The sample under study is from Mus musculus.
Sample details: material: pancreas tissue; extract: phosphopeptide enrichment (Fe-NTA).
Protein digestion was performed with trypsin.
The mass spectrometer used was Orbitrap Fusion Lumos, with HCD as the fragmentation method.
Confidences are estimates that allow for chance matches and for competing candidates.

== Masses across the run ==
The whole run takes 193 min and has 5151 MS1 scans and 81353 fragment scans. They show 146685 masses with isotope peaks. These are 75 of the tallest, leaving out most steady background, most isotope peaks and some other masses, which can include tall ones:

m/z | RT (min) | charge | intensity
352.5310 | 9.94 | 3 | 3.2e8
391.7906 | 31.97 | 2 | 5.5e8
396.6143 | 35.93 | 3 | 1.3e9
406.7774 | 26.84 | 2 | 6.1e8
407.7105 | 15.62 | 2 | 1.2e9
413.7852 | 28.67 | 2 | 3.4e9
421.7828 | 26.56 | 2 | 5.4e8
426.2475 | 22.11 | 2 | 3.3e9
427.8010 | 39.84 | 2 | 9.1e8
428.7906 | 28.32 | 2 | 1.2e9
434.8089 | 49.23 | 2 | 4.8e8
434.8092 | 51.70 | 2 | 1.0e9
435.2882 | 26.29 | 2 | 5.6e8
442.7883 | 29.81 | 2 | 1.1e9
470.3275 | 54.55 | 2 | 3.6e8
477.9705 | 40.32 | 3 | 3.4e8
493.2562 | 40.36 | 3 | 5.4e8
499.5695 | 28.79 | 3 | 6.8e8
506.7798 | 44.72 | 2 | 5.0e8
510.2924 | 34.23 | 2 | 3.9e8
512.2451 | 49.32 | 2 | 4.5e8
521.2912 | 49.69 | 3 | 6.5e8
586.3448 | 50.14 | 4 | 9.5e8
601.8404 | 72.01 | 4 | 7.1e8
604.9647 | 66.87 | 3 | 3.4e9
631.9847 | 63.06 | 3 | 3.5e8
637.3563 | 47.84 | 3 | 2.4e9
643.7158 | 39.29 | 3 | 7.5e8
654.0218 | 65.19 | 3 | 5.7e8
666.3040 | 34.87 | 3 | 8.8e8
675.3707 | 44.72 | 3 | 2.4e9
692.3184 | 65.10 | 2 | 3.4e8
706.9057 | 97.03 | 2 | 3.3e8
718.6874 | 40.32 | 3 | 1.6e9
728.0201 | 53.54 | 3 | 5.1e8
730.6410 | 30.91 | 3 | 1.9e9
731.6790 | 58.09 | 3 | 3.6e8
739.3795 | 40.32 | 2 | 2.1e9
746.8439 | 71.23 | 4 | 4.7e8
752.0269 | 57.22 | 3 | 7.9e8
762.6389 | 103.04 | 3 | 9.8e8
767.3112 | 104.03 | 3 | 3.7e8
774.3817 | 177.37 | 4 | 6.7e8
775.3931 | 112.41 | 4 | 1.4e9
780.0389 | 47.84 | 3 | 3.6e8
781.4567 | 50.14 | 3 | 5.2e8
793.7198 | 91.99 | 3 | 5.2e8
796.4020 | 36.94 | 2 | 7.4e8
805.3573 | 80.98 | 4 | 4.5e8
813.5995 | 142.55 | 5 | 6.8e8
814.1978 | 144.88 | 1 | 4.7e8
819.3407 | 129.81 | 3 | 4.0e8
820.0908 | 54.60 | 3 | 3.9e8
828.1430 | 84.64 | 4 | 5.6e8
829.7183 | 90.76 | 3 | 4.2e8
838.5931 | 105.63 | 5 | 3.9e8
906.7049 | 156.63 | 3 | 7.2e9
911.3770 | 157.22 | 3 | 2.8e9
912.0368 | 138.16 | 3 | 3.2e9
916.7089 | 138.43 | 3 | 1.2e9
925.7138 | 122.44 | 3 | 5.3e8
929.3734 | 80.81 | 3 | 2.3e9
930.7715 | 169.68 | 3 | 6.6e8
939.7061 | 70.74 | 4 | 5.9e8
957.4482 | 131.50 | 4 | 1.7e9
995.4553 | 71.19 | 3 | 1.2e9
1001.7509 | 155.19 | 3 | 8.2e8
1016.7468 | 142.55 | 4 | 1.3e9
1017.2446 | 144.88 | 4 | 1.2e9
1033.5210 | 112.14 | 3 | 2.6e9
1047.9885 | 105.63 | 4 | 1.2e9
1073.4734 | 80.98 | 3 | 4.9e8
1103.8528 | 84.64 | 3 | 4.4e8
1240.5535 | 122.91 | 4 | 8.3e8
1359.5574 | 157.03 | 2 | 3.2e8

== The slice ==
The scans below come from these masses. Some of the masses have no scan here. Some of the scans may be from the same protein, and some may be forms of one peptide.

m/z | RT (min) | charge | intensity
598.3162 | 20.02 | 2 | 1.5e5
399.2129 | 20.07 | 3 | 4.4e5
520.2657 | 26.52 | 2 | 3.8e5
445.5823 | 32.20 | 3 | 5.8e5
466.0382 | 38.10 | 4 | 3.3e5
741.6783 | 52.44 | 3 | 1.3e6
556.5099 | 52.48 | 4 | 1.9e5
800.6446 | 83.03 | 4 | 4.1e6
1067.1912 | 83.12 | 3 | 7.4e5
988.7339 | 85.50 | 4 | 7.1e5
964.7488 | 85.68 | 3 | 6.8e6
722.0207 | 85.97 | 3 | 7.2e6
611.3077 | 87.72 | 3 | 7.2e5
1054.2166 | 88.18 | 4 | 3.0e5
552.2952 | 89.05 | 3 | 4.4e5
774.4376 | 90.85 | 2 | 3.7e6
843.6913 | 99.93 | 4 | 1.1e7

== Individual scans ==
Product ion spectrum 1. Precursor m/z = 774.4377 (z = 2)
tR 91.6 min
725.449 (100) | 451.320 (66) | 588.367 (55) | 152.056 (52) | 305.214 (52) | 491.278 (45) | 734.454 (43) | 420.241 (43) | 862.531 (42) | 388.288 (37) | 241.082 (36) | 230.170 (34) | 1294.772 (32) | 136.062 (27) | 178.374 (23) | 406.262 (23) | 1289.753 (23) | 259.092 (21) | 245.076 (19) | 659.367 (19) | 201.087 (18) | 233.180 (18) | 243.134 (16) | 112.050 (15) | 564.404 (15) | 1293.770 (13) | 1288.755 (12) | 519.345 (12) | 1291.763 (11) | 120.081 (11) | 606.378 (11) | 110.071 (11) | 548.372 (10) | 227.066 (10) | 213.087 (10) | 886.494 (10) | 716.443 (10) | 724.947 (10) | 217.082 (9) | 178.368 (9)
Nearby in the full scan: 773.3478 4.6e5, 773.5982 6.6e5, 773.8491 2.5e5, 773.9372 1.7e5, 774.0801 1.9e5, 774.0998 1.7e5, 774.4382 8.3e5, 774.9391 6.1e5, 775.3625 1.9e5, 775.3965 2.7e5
Putative peptide: [TMTpro]-TLS[Phospho]PSNLK[TMTpro]
Confidence: 98%
Protein: Ensconsin (Map7, O88735)
Peak identities: 725.449 = parent-H3PO4²⁺, 451.320 = y1, 588.367 = b3-H3PO4, 305.214 = whole tag, 862.531 = y5, 406.262 = b1, 564.404 = y2, 519.345 = b2, 886.494 = b6-H3PO4

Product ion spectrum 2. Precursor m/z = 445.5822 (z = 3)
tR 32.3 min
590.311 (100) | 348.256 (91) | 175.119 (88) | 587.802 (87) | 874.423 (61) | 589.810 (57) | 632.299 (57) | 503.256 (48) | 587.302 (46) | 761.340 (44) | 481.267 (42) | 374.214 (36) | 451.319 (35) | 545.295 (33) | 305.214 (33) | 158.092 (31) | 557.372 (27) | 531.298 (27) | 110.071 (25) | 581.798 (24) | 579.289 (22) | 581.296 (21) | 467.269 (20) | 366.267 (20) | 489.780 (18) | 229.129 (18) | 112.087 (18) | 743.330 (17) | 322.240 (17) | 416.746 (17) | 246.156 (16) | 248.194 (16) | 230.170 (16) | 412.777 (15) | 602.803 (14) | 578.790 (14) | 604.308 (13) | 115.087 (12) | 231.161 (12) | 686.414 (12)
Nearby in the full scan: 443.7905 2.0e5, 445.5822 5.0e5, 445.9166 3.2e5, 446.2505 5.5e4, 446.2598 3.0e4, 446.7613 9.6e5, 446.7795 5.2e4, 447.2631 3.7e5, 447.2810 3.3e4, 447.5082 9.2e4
Putative peptide: [TMTpro]-RLEEEQAR
Confidence: 99%
Protein: Ensconsin (Map7, O88735)
Peak identities: 175.119 = y1, 874.423 = y7, 632.299 = y5, 503.256 = y4, 761.340 = y6, 481.267 = b5²⁺, 374.214 = y3, 545.295 = b6²⁺, 305.214 = whole tag, 158.092 = y1-NH3, 557.372 = b2-NH3, 229.129 = y2-NH3, 112.087 = immonium R-NH3, 743.330 = y6-H2O, 416.746 = b4²⁺, 246.156 = y2, 231.161 = b1²⁺, 686.414 = b3-NH3

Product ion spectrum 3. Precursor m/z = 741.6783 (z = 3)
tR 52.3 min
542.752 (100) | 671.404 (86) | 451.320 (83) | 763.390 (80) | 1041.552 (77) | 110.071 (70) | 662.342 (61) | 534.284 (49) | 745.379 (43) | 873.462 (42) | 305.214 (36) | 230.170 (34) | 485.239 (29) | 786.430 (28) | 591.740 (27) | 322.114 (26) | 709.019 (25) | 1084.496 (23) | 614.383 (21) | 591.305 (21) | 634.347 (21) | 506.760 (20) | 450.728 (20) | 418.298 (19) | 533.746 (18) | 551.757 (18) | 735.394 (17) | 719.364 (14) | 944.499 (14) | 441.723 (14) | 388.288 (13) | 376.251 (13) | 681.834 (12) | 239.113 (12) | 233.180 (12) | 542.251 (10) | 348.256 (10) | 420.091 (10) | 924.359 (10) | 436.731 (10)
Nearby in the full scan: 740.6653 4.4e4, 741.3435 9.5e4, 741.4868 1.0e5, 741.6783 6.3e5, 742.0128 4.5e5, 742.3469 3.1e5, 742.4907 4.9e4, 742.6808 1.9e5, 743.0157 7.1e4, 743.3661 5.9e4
Putative peptide: [TMTpro]-GGDGATHS[Phospho]DPASDGYK[TMTpro]
Confidence: 99%
Protein: Ensconsin (Map7, O88735)
Peak identities: 542.752 = b9-H3PO4²⁺, 671.404 = y3, 451.320 = y1, 763.390 = b6, 1041.552 = y7, 110.071 = immonium H, 662.342 = b5, 534.284 = b3, 745.379 = b6-H2O, 873.462 = y5, 305.214 = whole tag, 485.239 = b8-H3PO4²⁺, 786.430 = y4, 591.740 = b9²⁺, 709.019 = parent-H3PO4³⁺, 1084.496 = b9-H3PO4, 614.383 = y2, 591.305 = b4, 634.347 = a5, 450.728 = b7²⁺, 735.394 = a6, 944.499 = y6, 441.723 = b7-H2O²⁺, 681.834 = y10-H3PO4²⁺, 239.113 = internal TH, 420.091 = internal HS[Phospho]D

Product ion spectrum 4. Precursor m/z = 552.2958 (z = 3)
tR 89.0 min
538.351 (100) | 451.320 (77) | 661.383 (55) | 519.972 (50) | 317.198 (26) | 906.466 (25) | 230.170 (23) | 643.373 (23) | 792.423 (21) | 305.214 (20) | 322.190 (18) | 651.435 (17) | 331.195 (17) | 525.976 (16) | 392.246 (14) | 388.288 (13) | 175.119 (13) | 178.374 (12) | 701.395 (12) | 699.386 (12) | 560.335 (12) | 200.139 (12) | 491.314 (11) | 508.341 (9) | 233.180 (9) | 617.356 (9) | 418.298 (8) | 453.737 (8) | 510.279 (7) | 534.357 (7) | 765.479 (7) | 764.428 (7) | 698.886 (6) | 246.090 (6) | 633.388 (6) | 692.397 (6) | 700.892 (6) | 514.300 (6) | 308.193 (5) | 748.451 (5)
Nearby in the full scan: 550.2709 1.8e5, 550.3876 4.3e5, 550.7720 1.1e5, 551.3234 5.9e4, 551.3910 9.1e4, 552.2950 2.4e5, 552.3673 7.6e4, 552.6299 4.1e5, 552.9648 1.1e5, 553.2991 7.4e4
Putative peptide: [TMTpro]-SVS[Phospho]TMNLSK[TMTpro]
Confidence: 85%
Alternatives: [TMTpro]-SVST[Phospho]MNLSK[TMTpro] (confidence 15%)
Localization is not certain.
Protein: Ensconsin (Map7, O88735)
Peak identities for the leading candidate: 538.351 = y2, 451.320 = y1, 661.383 = b4-H3PO4, 906.466 = b6-H3PO4, 792.423 = b5-H3PO4, 305.214 = whole tag, 651.435 = y3, 392.246 = b1, 560.335 = b3-H3PO4, 491.314 = b2, 765.479 = y4, 246.090 = internal MN, 748.451 = y4-NH3

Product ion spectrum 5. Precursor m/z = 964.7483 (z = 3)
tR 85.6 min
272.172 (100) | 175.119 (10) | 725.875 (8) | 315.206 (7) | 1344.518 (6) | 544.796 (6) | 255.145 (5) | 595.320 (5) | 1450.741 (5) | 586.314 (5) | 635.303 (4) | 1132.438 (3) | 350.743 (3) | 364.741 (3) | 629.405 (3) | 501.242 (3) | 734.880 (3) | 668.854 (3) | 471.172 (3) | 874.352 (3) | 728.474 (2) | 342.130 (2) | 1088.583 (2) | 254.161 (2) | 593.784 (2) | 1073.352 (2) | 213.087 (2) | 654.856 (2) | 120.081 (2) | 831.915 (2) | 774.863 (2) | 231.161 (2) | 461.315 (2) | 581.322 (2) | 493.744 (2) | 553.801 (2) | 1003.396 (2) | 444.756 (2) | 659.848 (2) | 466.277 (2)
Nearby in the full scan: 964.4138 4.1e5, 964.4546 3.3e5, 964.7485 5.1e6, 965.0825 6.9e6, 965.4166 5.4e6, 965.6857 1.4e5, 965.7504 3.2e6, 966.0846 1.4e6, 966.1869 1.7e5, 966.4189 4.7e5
Putative peptide: [TMTpro]-RVS[Phospho]VC[Carbamidomethyl]AETFNPDEEEEDNDPR
Confidence: 99%
Protein: cAMP-dependent protein kinase type II-alpha regulatory subunit (Prkar2a, P12367)
Peak identities: 272.172 = y2, 175.119 = y1, 725.875 = b10-H3PO4²⁺, 315.206 = b3-H3PO4²⁺, 1344.518 = y11, 544.796 = b7-H3PO4²⁺, 255.145 = y2-NH3, 595.320 = b8-H3PO4²⁺, 1450.741 = b10-H3PO4, 635.303 = b8-H2O²⁺, 1132.438 = y9, 364.741 = b4-H3PO4²⁺, 629.405 = b3-H3PO4, 501.242 = y4, 668.854 = b9-H3PO4²⁺, 471.172 = internal PDEE, 874.352 = y7, 728.474 = b4-H3PO4, 342.130 = internal PDE, 1088.583 = b7-H3PO4, 254.161 = y2-H2O, 593.784 = b7²⁺, 213.087 = internal PD, 120.081 = immonium F, 831.915 = b12-H3PO4²⁺, 774.863 = b10²⁺, 231.161 = b1²⁺, 461.315 = b1, 493.744 = b5²⁺, 1003.396 = y8, 444.756 = b5-H3PO4²⁺

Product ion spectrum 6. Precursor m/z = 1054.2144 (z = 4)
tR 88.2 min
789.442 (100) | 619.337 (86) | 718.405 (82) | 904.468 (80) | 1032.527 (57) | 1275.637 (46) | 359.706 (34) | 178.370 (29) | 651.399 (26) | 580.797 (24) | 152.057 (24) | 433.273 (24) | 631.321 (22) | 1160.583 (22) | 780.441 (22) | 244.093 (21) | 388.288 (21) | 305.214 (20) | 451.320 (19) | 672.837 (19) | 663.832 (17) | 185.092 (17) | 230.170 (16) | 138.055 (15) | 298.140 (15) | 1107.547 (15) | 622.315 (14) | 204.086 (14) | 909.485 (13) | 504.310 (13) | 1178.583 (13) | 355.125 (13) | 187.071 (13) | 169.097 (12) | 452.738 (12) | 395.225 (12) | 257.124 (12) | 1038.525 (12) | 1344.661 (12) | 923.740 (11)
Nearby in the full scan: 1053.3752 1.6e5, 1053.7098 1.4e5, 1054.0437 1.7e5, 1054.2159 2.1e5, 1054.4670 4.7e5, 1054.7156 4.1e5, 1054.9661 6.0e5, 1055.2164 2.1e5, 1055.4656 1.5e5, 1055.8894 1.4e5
Putative peptide: [TMTpro]-QARELSGSC[Carbamidomethyl]DHQEGM[Oxidation]SSDDELS[Phospho]PAEM[Oxidation]TNFHK[TMTpro]
Confidence: 15%
Alternatives: [TMTpro]-QARELS[Phospho]GSC[Carbamidomethyl]DHQEGM[Oxidation]SSDDELSPAEM[Oxidation]TNFHK[TMTpro] (confidence 10%); [TMTpro]-QARELSGSC[Carbamidomethyl]DHQEGM[Oxidation]SS[Phospho]DDELSPAEM[Oxidation]TNFHK[TMTpro] (confidence 10%); [TMTpro]-QARELSGSC[Carbamidomethyl]DHQEGM[Oxidation]S[Phospho]SDDELSPAEM[Oxidation]TNFHK[TMTpro] (confidence 10%)
Localization is not certain.
Protein: Intron Large complex component GCFC2 (Gcfc2, Q8BKT3), if the peptide is right
Peak identities for the leading candidate: 1275.637 = b9-H2O, 433.273 = b1, 305.214 = whole tag, 451.320 = y1, 298.140 = internal PAE, 504.310 = b2

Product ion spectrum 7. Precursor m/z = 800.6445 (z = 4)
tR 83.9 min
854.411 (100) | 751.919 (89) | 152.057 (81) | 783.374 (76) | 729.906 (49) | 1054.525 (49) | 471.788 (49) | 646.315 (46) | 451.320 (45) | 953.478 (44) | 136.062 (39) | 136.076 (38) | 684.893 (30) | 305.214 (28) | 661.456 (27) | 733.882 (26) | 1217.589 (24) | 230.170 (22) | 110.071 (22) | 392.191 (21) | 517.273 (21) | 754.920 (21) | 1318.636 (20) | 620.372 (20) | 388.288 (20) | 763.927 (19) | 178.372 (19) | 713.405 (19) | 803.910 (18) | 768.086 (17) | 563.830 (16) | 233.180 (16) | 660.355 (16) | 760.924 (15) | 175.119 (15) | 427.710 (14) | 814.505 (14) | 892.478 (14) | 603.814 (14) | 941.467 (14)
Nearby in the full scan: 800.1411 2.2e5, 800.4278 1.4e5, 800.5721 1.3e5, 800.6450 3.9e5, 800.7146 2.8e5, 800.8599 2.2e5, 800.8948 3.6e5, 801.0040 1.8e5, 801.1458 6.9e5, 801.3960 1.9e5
Putative peptide: [TMTpro]-RPLTTS[Phospho]PSLEGTQETYTVAHEENVR
Confidence: 80%
Alternatives: [TMTpro]-RPLTT[Phospho]SPSLEGTQETYTVAHEENVR (confidence 10%); [TMTpro]-RPLT[Phospho]TSPSLEGTQETYTVAHEENVR (confidence 10%)
Localization is not certain.
Protein: MAPK regulated corepressor interacting protein 2 (Mcrip2, Q9CQB2)
Peak identities for the leading candidate: 854.411 = y7, 783.374 = y6, 1054.525 = y9, 471.788 = b6-H3PO4²⁺, 646.315 = y5, 953.478 = y8, 136.076 = immonium Y, 684.893 = b10-H3PO4²⁺, 305.214 = whole tag, 733.882 = b10²⁺, 1217.589 = y10, 110.071 = immonium H, 392.191 = y6²⁺, 517.273 = y4, 1318.636 = y11, 620.372 = b9-H3PO4²⁺, 763.927 = b12-H3PO4²⁺, 713.405 = b11-H3PO4²⁺, 803.910 = b12-H2O²⁺, 563.830 = b8-H3PO4²⁺, 660.355 = b9-H2O²⁺, 175.119 = y1, 427.710 = y7²⁺, 892.478 = b14-H3PO4²⁺, 603.814 = b8-H2O²⁺, 941.467 = b14²⁺

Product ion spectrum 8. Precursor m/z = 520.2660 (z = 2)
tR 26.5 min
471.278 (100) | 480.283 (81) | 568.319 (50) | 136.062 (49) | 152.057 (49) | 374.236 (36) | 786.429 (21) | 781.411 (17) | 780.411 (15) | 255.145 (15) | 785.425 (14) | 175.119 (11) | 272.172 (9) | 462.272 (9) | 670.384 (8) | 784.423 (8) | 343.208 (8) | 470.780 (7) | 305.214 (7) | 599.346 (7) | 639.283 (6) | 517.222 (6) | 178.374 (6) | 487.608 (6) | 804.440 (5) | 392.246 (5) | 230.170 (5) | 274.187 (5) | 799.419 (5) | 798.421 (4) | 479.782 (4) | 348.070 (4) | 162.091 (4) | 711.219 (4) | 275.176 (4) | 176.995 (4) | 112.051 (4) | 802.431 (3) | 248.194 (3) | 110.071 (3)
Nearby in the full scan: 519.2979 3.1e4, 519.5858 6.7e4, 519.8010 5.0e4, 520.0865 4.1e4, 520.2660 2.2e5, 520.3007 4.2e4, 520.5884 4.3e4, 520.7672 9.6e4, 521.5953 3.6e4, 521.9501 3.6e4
Putative peptide: [TMTpro]-S[Phospho]PGAAPR
Confidence: 99%
Protein: Intron Large complex component GCFC2 (Gcfc2, Q8BKT3)
Peak identities: 471.278 = parent-H3PO4²⁺, 568.319 = y6, 255.145 = y2-NH3, 175.119 = y1, 272.172 = y2, 670.384 = b5-H3PO4, 343.208 = y3, 305.214 = whole tag, 599.346 = b4-H3PO4

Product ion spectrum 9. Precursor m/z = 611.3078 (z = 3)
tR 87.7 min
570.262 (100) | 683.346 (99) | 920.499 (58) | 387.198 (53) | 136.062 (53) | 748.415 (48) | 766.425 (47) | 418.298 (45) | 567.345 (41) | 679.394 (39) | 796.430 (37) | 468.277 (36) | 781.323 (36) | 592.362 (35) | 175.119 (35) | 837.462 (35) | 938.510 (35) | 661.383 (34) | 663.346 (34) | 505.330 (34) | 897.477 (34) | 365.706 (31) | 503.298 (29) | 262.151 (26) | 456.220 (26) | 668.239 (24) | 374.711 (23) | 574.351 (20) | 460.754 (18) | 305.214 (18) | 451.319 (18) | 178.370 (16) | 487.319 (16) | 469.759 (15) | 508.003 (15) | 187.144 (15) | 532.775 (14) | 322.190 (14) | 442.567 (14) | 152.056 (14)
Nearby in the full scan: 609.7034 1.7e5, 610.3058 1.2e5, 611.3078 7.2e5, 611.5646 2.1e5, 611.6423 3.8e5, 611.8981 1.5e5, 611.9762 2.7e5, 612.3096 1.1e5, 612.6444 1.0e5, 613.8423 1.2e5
Putative peptide: [TMTpro]-LSSSSATLLNS[Phospho]PDR
Confidence: 99%
Protein: Ensconsin (Map7, O88735)
Peak identities: 570.262 = y5-H3PO4, 683.346 = y6-H3PO4, 920.499 = b7-H2O, 387.198 = y3, 748.415 = b5-H2O, 766.425 = b5, 418.298 = b1, 679.394 = b4, 796.430 = y7-H3PO4, 781.323 = y6, 592.362 = b3, 175.119 = y1, 837.462 = b6, 938.510 = b7, 661.383 = b4-H2O, 505.330 = b2, 897.477 = y8-H3PO4, 456.220 = y4-H3PO4, 668.239 = y5, 574.351 = b3-H2O, 305.214 = whole tag, 487.319 = b2-H2O

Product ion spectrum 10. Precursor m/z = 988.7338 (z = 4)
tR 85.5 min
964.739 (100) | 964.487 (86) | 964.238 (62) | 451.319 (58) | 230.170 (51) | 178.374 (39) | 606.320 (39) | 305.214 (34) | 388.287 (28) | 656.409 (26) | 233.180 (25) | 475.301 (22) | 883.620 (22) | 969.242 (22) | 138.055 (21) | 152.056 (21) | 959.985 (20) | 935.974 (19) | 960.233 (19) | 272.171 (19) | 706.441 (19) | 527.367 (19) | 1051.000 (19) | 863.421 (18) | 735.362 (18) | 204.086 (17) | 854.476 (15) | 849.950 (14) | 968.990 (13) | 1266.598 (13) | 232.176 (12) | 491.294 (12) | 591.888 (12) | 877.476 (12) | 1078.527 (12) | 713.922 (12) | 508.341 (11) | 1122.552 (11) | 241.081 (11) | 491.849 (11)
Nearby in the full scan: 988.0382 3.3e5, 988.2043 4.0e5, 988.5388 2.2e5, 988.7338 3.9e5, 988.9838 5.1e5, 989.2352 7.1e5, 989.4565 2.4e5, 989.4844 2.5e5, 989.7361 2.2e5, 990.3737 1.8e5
Putative peptide: [TMTpro]-WDEQTSNTK[TMTpro]GDDDEES[Phospho]DEEAVK[TMTpro]K[TMTpro]
Confidence: 99%
Protein: U4/U6 small nuclear ribonucleoprotein Prp3 (Prpf3, Q922U1)
Peak identities: 964.739 = parent-H3PO4⁴⁺ 13C2, 964.487 = parent-H3PO4⁴⁺ 13C, 964.238 = parent-H3PO4⁴⁺, 451.319 = y1, 606.320 = b2, 305.214 = whole tag, 656.409 = y6²⁺, 883.620 = y2, 935.974 = b11²⁺, 527.367 = y4²⁺, 1051.000 = b13²⁺, 863.421 = b4, 735.362 = b3, 849.950 = b9²⁺, 1266.598 = b8, 491.294 = b1, 591.888 = y5²⁺, 877.476 = y10-H3PO4²⁺, 1078.527 = y14-H3PO4²⁺, 713.922 = y7²⁺, 491.849 = y3²⁺

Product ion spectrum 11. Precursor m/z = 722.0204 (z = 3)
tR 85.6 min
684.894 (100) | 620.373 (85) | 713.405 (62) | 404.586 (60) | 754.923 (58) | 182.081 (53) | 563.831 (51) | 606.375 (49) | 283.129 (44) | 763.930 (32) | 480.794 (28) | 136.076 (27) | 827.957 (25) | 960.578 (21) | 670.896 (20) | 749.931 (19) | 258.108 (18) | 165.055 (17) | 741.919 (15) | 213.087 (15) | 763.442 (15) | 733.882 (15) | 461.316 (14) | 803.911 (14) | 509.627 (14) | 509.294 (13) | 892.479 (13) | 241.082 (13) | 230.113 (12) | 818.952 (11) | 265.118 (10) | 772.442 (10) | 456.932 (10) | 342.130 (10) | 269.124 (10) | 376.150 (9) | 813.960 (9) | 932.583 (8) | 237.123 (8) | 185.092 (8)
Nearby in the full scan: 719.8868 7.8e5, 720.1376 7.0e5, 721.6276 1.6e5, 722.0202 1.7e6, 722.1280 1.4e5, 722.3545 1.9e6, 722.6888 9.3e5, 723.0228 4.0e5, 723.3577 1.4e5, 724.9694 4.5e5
Putative peptide: [TMTpro]-RPLTTSPS[Phospho]LEGTQETY
Confidence: 70%
Protein: MAPK regulated corepressor interacting protein 2 (Mcrip2, Q9CQB2), if the peptide is right
Peak identities: 684.894 = b10-H3PO4²⁺, 620.373 = b9-H3PO4²⁺, 713.405 = b11-H3PO4²⁺, 182.081 = y1, 563.831 = b8-H3PO4²⁺, 283.129 = y2, 763.930 = b12-H3PO4²⁺, 480.794 = b6²⁺, 136.076 = immonium Y, 827.957 = b13-H3PO4²⁺, 960.578 = b6, 258.108 = internal QE, 733.882 = b10²⁺, 461.316 = b1, 803.911 = b12-H2O²⁺, 892.479 = b14-H3PO4²⁺, 230.113 = internal TQ, 265.118 = y2-H2O, 932.583 = a6, 185.092 = internal SP

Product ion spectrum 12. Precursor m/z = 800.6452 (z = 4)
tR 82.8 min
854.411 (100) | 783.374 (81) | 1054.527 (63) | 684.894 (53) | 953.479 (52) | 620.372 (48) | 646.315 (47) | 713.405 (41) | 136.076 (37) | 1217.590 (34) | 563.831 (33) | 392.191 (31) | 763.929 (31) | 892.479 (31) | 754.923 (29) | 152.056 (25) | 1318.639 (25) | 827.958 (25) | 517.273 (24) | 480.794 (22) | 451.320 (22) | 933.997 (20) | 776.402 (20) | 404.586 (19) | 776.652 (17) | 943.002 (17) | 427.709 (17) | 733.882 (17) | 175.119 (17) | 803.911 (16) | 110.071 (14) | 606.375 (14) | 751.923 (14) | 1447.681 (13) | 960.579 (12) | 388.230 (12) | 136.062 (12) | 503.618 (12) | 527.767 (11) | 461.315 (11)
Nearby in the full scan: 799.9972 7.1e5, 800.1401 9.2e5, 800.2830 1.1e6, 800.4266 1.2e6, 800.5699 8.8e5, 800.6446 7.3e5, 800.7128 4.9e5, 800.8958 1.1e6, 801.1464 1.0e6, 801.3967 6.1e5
Putative peptide: [TMTpro]-RPLTTSPS[Phospho]LEGTQETYTVAHEENVR
Confidence: 98%
Protein: MAPK regulated corepressor interacting protein 2 (Mcrip2, Q9CQB2)
Peak identities: 854.411 = y7, 783.374 = y6, 1054.527 = y9, 684.894 = b10-H3PO4²⁺, 953.479 = y8, 620.372 = b9-H3PO4²⁺, 646.315 = y5, 713.405 = b11-H3PO4²⁺, 136.076 = immonium Y, 1217.590 = y10, 563.831 = b8-H3PO4²⁺, 392.191 = y6²⁺, 763.929 = b12-H3PO4²⁺, 892.479 = b14-H3PO4²⁺, 1318.639 = y11, 827.958 = b13-H3PO4²⁺, 517.273 = y4, 480.794 = b6²⁺, 943.002 = b15-H3PO4²⁺, 427.709 = y7²⁺, 733.882 = b10²⁺, 175.119 = y1, 803.911 = b12-H2O²⁺, 110.071 = immonium H, 1447.681 = y12, 960.579 = b6, 388.230 = y3, 527.767 = y9²⁺, 461.315 = b1

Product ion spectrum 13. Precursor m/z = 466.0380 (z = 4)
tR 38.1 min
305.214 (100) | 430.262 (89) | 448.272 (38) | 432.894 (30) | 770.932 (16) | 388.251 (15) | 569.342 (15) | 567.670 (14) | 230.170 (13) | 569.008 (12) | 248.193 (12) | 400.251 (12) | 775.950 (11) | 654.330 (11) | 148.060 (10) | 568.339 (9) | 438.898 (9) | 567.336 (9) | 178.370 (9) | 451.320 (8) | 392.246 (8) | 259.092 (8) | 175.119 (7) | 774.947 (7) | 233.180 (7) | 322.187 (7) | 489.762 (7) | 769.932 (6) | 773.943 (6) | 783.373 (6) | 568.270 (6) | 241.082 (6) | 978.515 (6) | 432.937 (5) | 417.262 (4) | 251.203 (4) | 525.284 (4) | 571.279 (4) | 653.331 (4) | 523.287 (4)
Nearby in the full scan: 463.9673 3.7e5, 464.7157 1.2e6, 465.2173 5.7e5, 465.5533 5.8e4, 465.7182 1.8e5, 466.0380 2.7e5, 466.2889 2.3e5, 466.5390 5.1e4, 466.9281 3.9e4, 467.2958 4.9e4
Putative peptide: [TMTpro]-RTETADK[TMTpro]K[TMTpro]
Confidence: 90%
Protein: Ensconsin (Map7, O88735)
Peak identities: 305.214 = whole tag, 451.320 = y1, 489.762 = b6²⁺, 978.515 = b6

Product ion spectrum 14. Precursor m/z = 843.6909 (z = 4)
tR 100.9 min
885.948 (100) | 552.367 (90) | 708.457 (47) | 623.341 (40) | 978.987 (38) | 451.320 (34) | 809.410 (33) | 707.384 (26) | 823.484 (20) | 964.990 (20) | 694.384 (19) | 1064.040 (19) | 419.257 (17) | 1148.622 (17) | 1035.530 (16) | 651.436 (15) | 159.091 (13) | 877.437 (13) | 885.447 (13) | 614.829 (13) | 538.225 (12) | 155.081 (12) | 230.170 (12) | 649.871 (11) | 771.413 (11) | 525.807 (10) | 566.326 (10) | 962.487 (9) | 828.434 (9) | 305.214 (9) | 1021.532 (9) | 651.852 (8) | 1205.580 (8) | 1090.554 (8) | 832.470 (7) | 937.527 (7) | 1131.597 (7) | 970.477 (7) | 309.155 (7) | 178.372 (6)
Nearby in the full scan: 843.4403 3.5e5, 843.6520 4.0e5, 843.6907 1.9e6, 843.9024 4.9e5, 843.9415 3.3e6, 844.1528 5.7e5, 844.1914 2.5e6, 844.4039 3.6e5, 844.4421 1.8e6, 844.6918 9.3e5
Putative peptide: [TMTpro]-NMAY[Phospho]PRAFFDPK[TMTpro]PPNSENRK[TMTpro]
Confidence: 70%
Protein: Alpha-N-acetylgalactosaminide alpha-2,6-sialyltransferase 2 (St6galnac2, P70277), if the peptide is right
Peak identities: 623.341 = y8²⁺, 451.320 = y1, 1064.040 = b12²⁺, 419.257 = b1, 1148.622 = y7, 614.829 = y8-NH3²⁺, 305.214 = whole tag, 937.527 = y5, 1131.597 = y7-NH3

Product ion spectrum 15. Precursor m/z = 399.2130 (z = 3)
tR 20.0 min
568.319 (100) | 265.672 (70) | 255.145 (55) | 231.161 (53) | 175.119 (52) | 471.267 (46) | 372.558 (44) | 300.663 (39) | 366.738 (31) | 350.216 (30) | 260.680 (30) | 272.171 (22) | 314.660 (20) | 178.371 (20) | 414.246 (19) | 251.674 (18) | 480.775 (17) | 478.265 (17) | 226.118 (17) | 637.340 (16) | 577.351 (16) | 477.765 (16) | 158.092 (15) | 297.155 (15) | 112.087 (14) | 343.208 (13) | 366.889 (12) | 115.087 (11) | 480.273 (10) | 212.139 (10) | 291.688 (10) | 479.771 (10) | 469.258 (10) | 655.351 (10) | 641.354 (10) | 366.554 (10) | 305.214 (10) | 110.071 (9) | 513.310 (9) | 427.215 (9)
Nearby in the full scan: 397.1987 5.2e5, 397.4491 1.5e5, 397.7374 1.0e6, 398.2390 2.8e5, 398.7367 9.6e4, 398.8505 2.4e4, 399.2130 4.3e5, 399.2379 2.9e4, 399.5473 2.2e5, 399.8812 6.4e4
Relative to scan 8, this peptide measures about 156.10 Da heavier. Shared peaks include scan 8's y1, y2, y3 and y6.
Putative peptide: [TMTpro]-RS[Phospho]PGAAPR
Confidence: 99%
Protein: Intron Large complex component GCFC2 (Gcfc2, Q8BKT3)
Peak identities: 568.319 = y6, 265.672 = b2-H3PO4²⁺, 255.145 = y2-NH3, 231.161 = b1²⁺, 175.119 = y1, 471.267 = y5, 272.171 = y2, 314.660 = b2²⁺, 414.246 = y4, 226.118 = internal PGA, 637.340 = y7-H3PO4, 158.092 = y1-NH3, 297.155 = internal PGAA, 112.087 = immonium R-NH3, 343.208 = y3, 366.889 = parent-H3PO4³⁺ 13C, 366.554 = parent-H3PO4³⁺, 305.214 = whole tag, 427.215 = b5²⁺

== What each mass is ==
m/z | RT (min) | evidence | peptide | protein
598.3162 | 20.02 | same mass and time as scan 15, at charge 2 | [TMTpro]-RS[Phospho]PGAAPR | Gcfc2
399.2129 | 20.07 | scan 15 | [TMTpro]-RS[Phospho]PGAAPR | Gcfc2
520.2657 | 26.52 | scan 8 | [TMTpro]-S[Phospho]PGAAPR | Gcfc2
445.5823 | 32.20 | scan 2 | [TMTpro]-RLEEEQAR | Map7
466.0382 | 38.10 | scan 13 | [TMTpro]-RTETADK[TMTpro]K[TMTpro] | Map7
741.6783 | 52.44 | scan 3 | [TMTpro]-GGDGATHS[Phospho]DPASDGYK[TMTpro] | Map7
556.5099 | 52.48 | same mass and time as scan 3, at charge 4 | [TMTpro]-GGDGATHS[Phospho]DPASDGYK[TMTpro] | Map7
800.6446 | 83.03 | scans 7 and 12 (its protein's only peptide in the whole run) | [TMTpro]-RPLTTSPS[Phospho]LEGTQETYTVAHEENVR | Mcrip2 (rests on one peptide)
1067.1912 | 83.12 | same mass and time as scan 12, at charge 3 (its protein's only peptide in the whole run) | [TMTpro]-RPLTTSPS[Phospho]LEGTQETYTVAHEENVR | Mcrip2 (rests on one peptide)
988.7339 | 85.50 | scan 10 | [TMTpro]-WDEQTSNTK[TMTpro]GDDDEES[Phospho]DEEAVK[TMTpro]K[TMTpro] | Prpf3
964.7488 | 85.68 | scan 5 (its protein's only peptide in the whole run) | [TMTpro]-RVS[Phospho]VC[Carbamidomethyl]AETFNPDEEEEDNDPR | Prkar2a (rests on one peptide)
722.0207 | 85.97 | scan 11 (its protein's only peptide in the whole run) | [TMTpro]-RPLTTSPS[Phospho]LEGTQETY (uncertain) | Mcrip2, if the peptide is right (rests on one peptide)
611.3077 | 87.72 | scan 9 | [TMTpro]-LSSSSATLLNS[Phospho]PDR | Map7
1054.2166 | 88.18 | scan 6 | [TMTpro]-QARELSGSC[Carbamidomethyl]DHQEGM[Oxidation]SSDDELS[Phospho]PAEM[Oxidation]TNFHK[TMTpro] (only a guess) | Gcfc2, if the peptide is right
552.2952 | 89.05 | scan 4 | [TMTpro]-SVS[Phospho]TMNLSK[TMTpro] (site uncertain) | Map7
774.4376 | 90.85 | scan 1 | [TMTpro]-TLS[Phospho]PSNLK[TMTpro] | Map7
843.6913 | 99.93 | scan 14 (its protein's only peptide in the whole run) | [TMTpro]-NMAY[Phospho]PRAFFDPK[TMTpro]PPNSENRK[TMTpro] (uncertain) | St6galnac2, if the peptide is right (rests on one peptide)

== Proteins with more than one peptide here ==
- Scans 1, 2, 3, 4, 9 and 13: 6 peptides of Ensconsin (Map7, O88735). These scans cover residues 13-28, 181-189, 199-212, 314-321, 515-522 and 595-602 of its 730 residues.
- Scans 8 and 15: 2 peptides of Intron Large complex component GCFC2 (Gcfc2, Q8BKT3). These scans cover residues 65-72 of its 769 residues. Scan 6 may belong here too.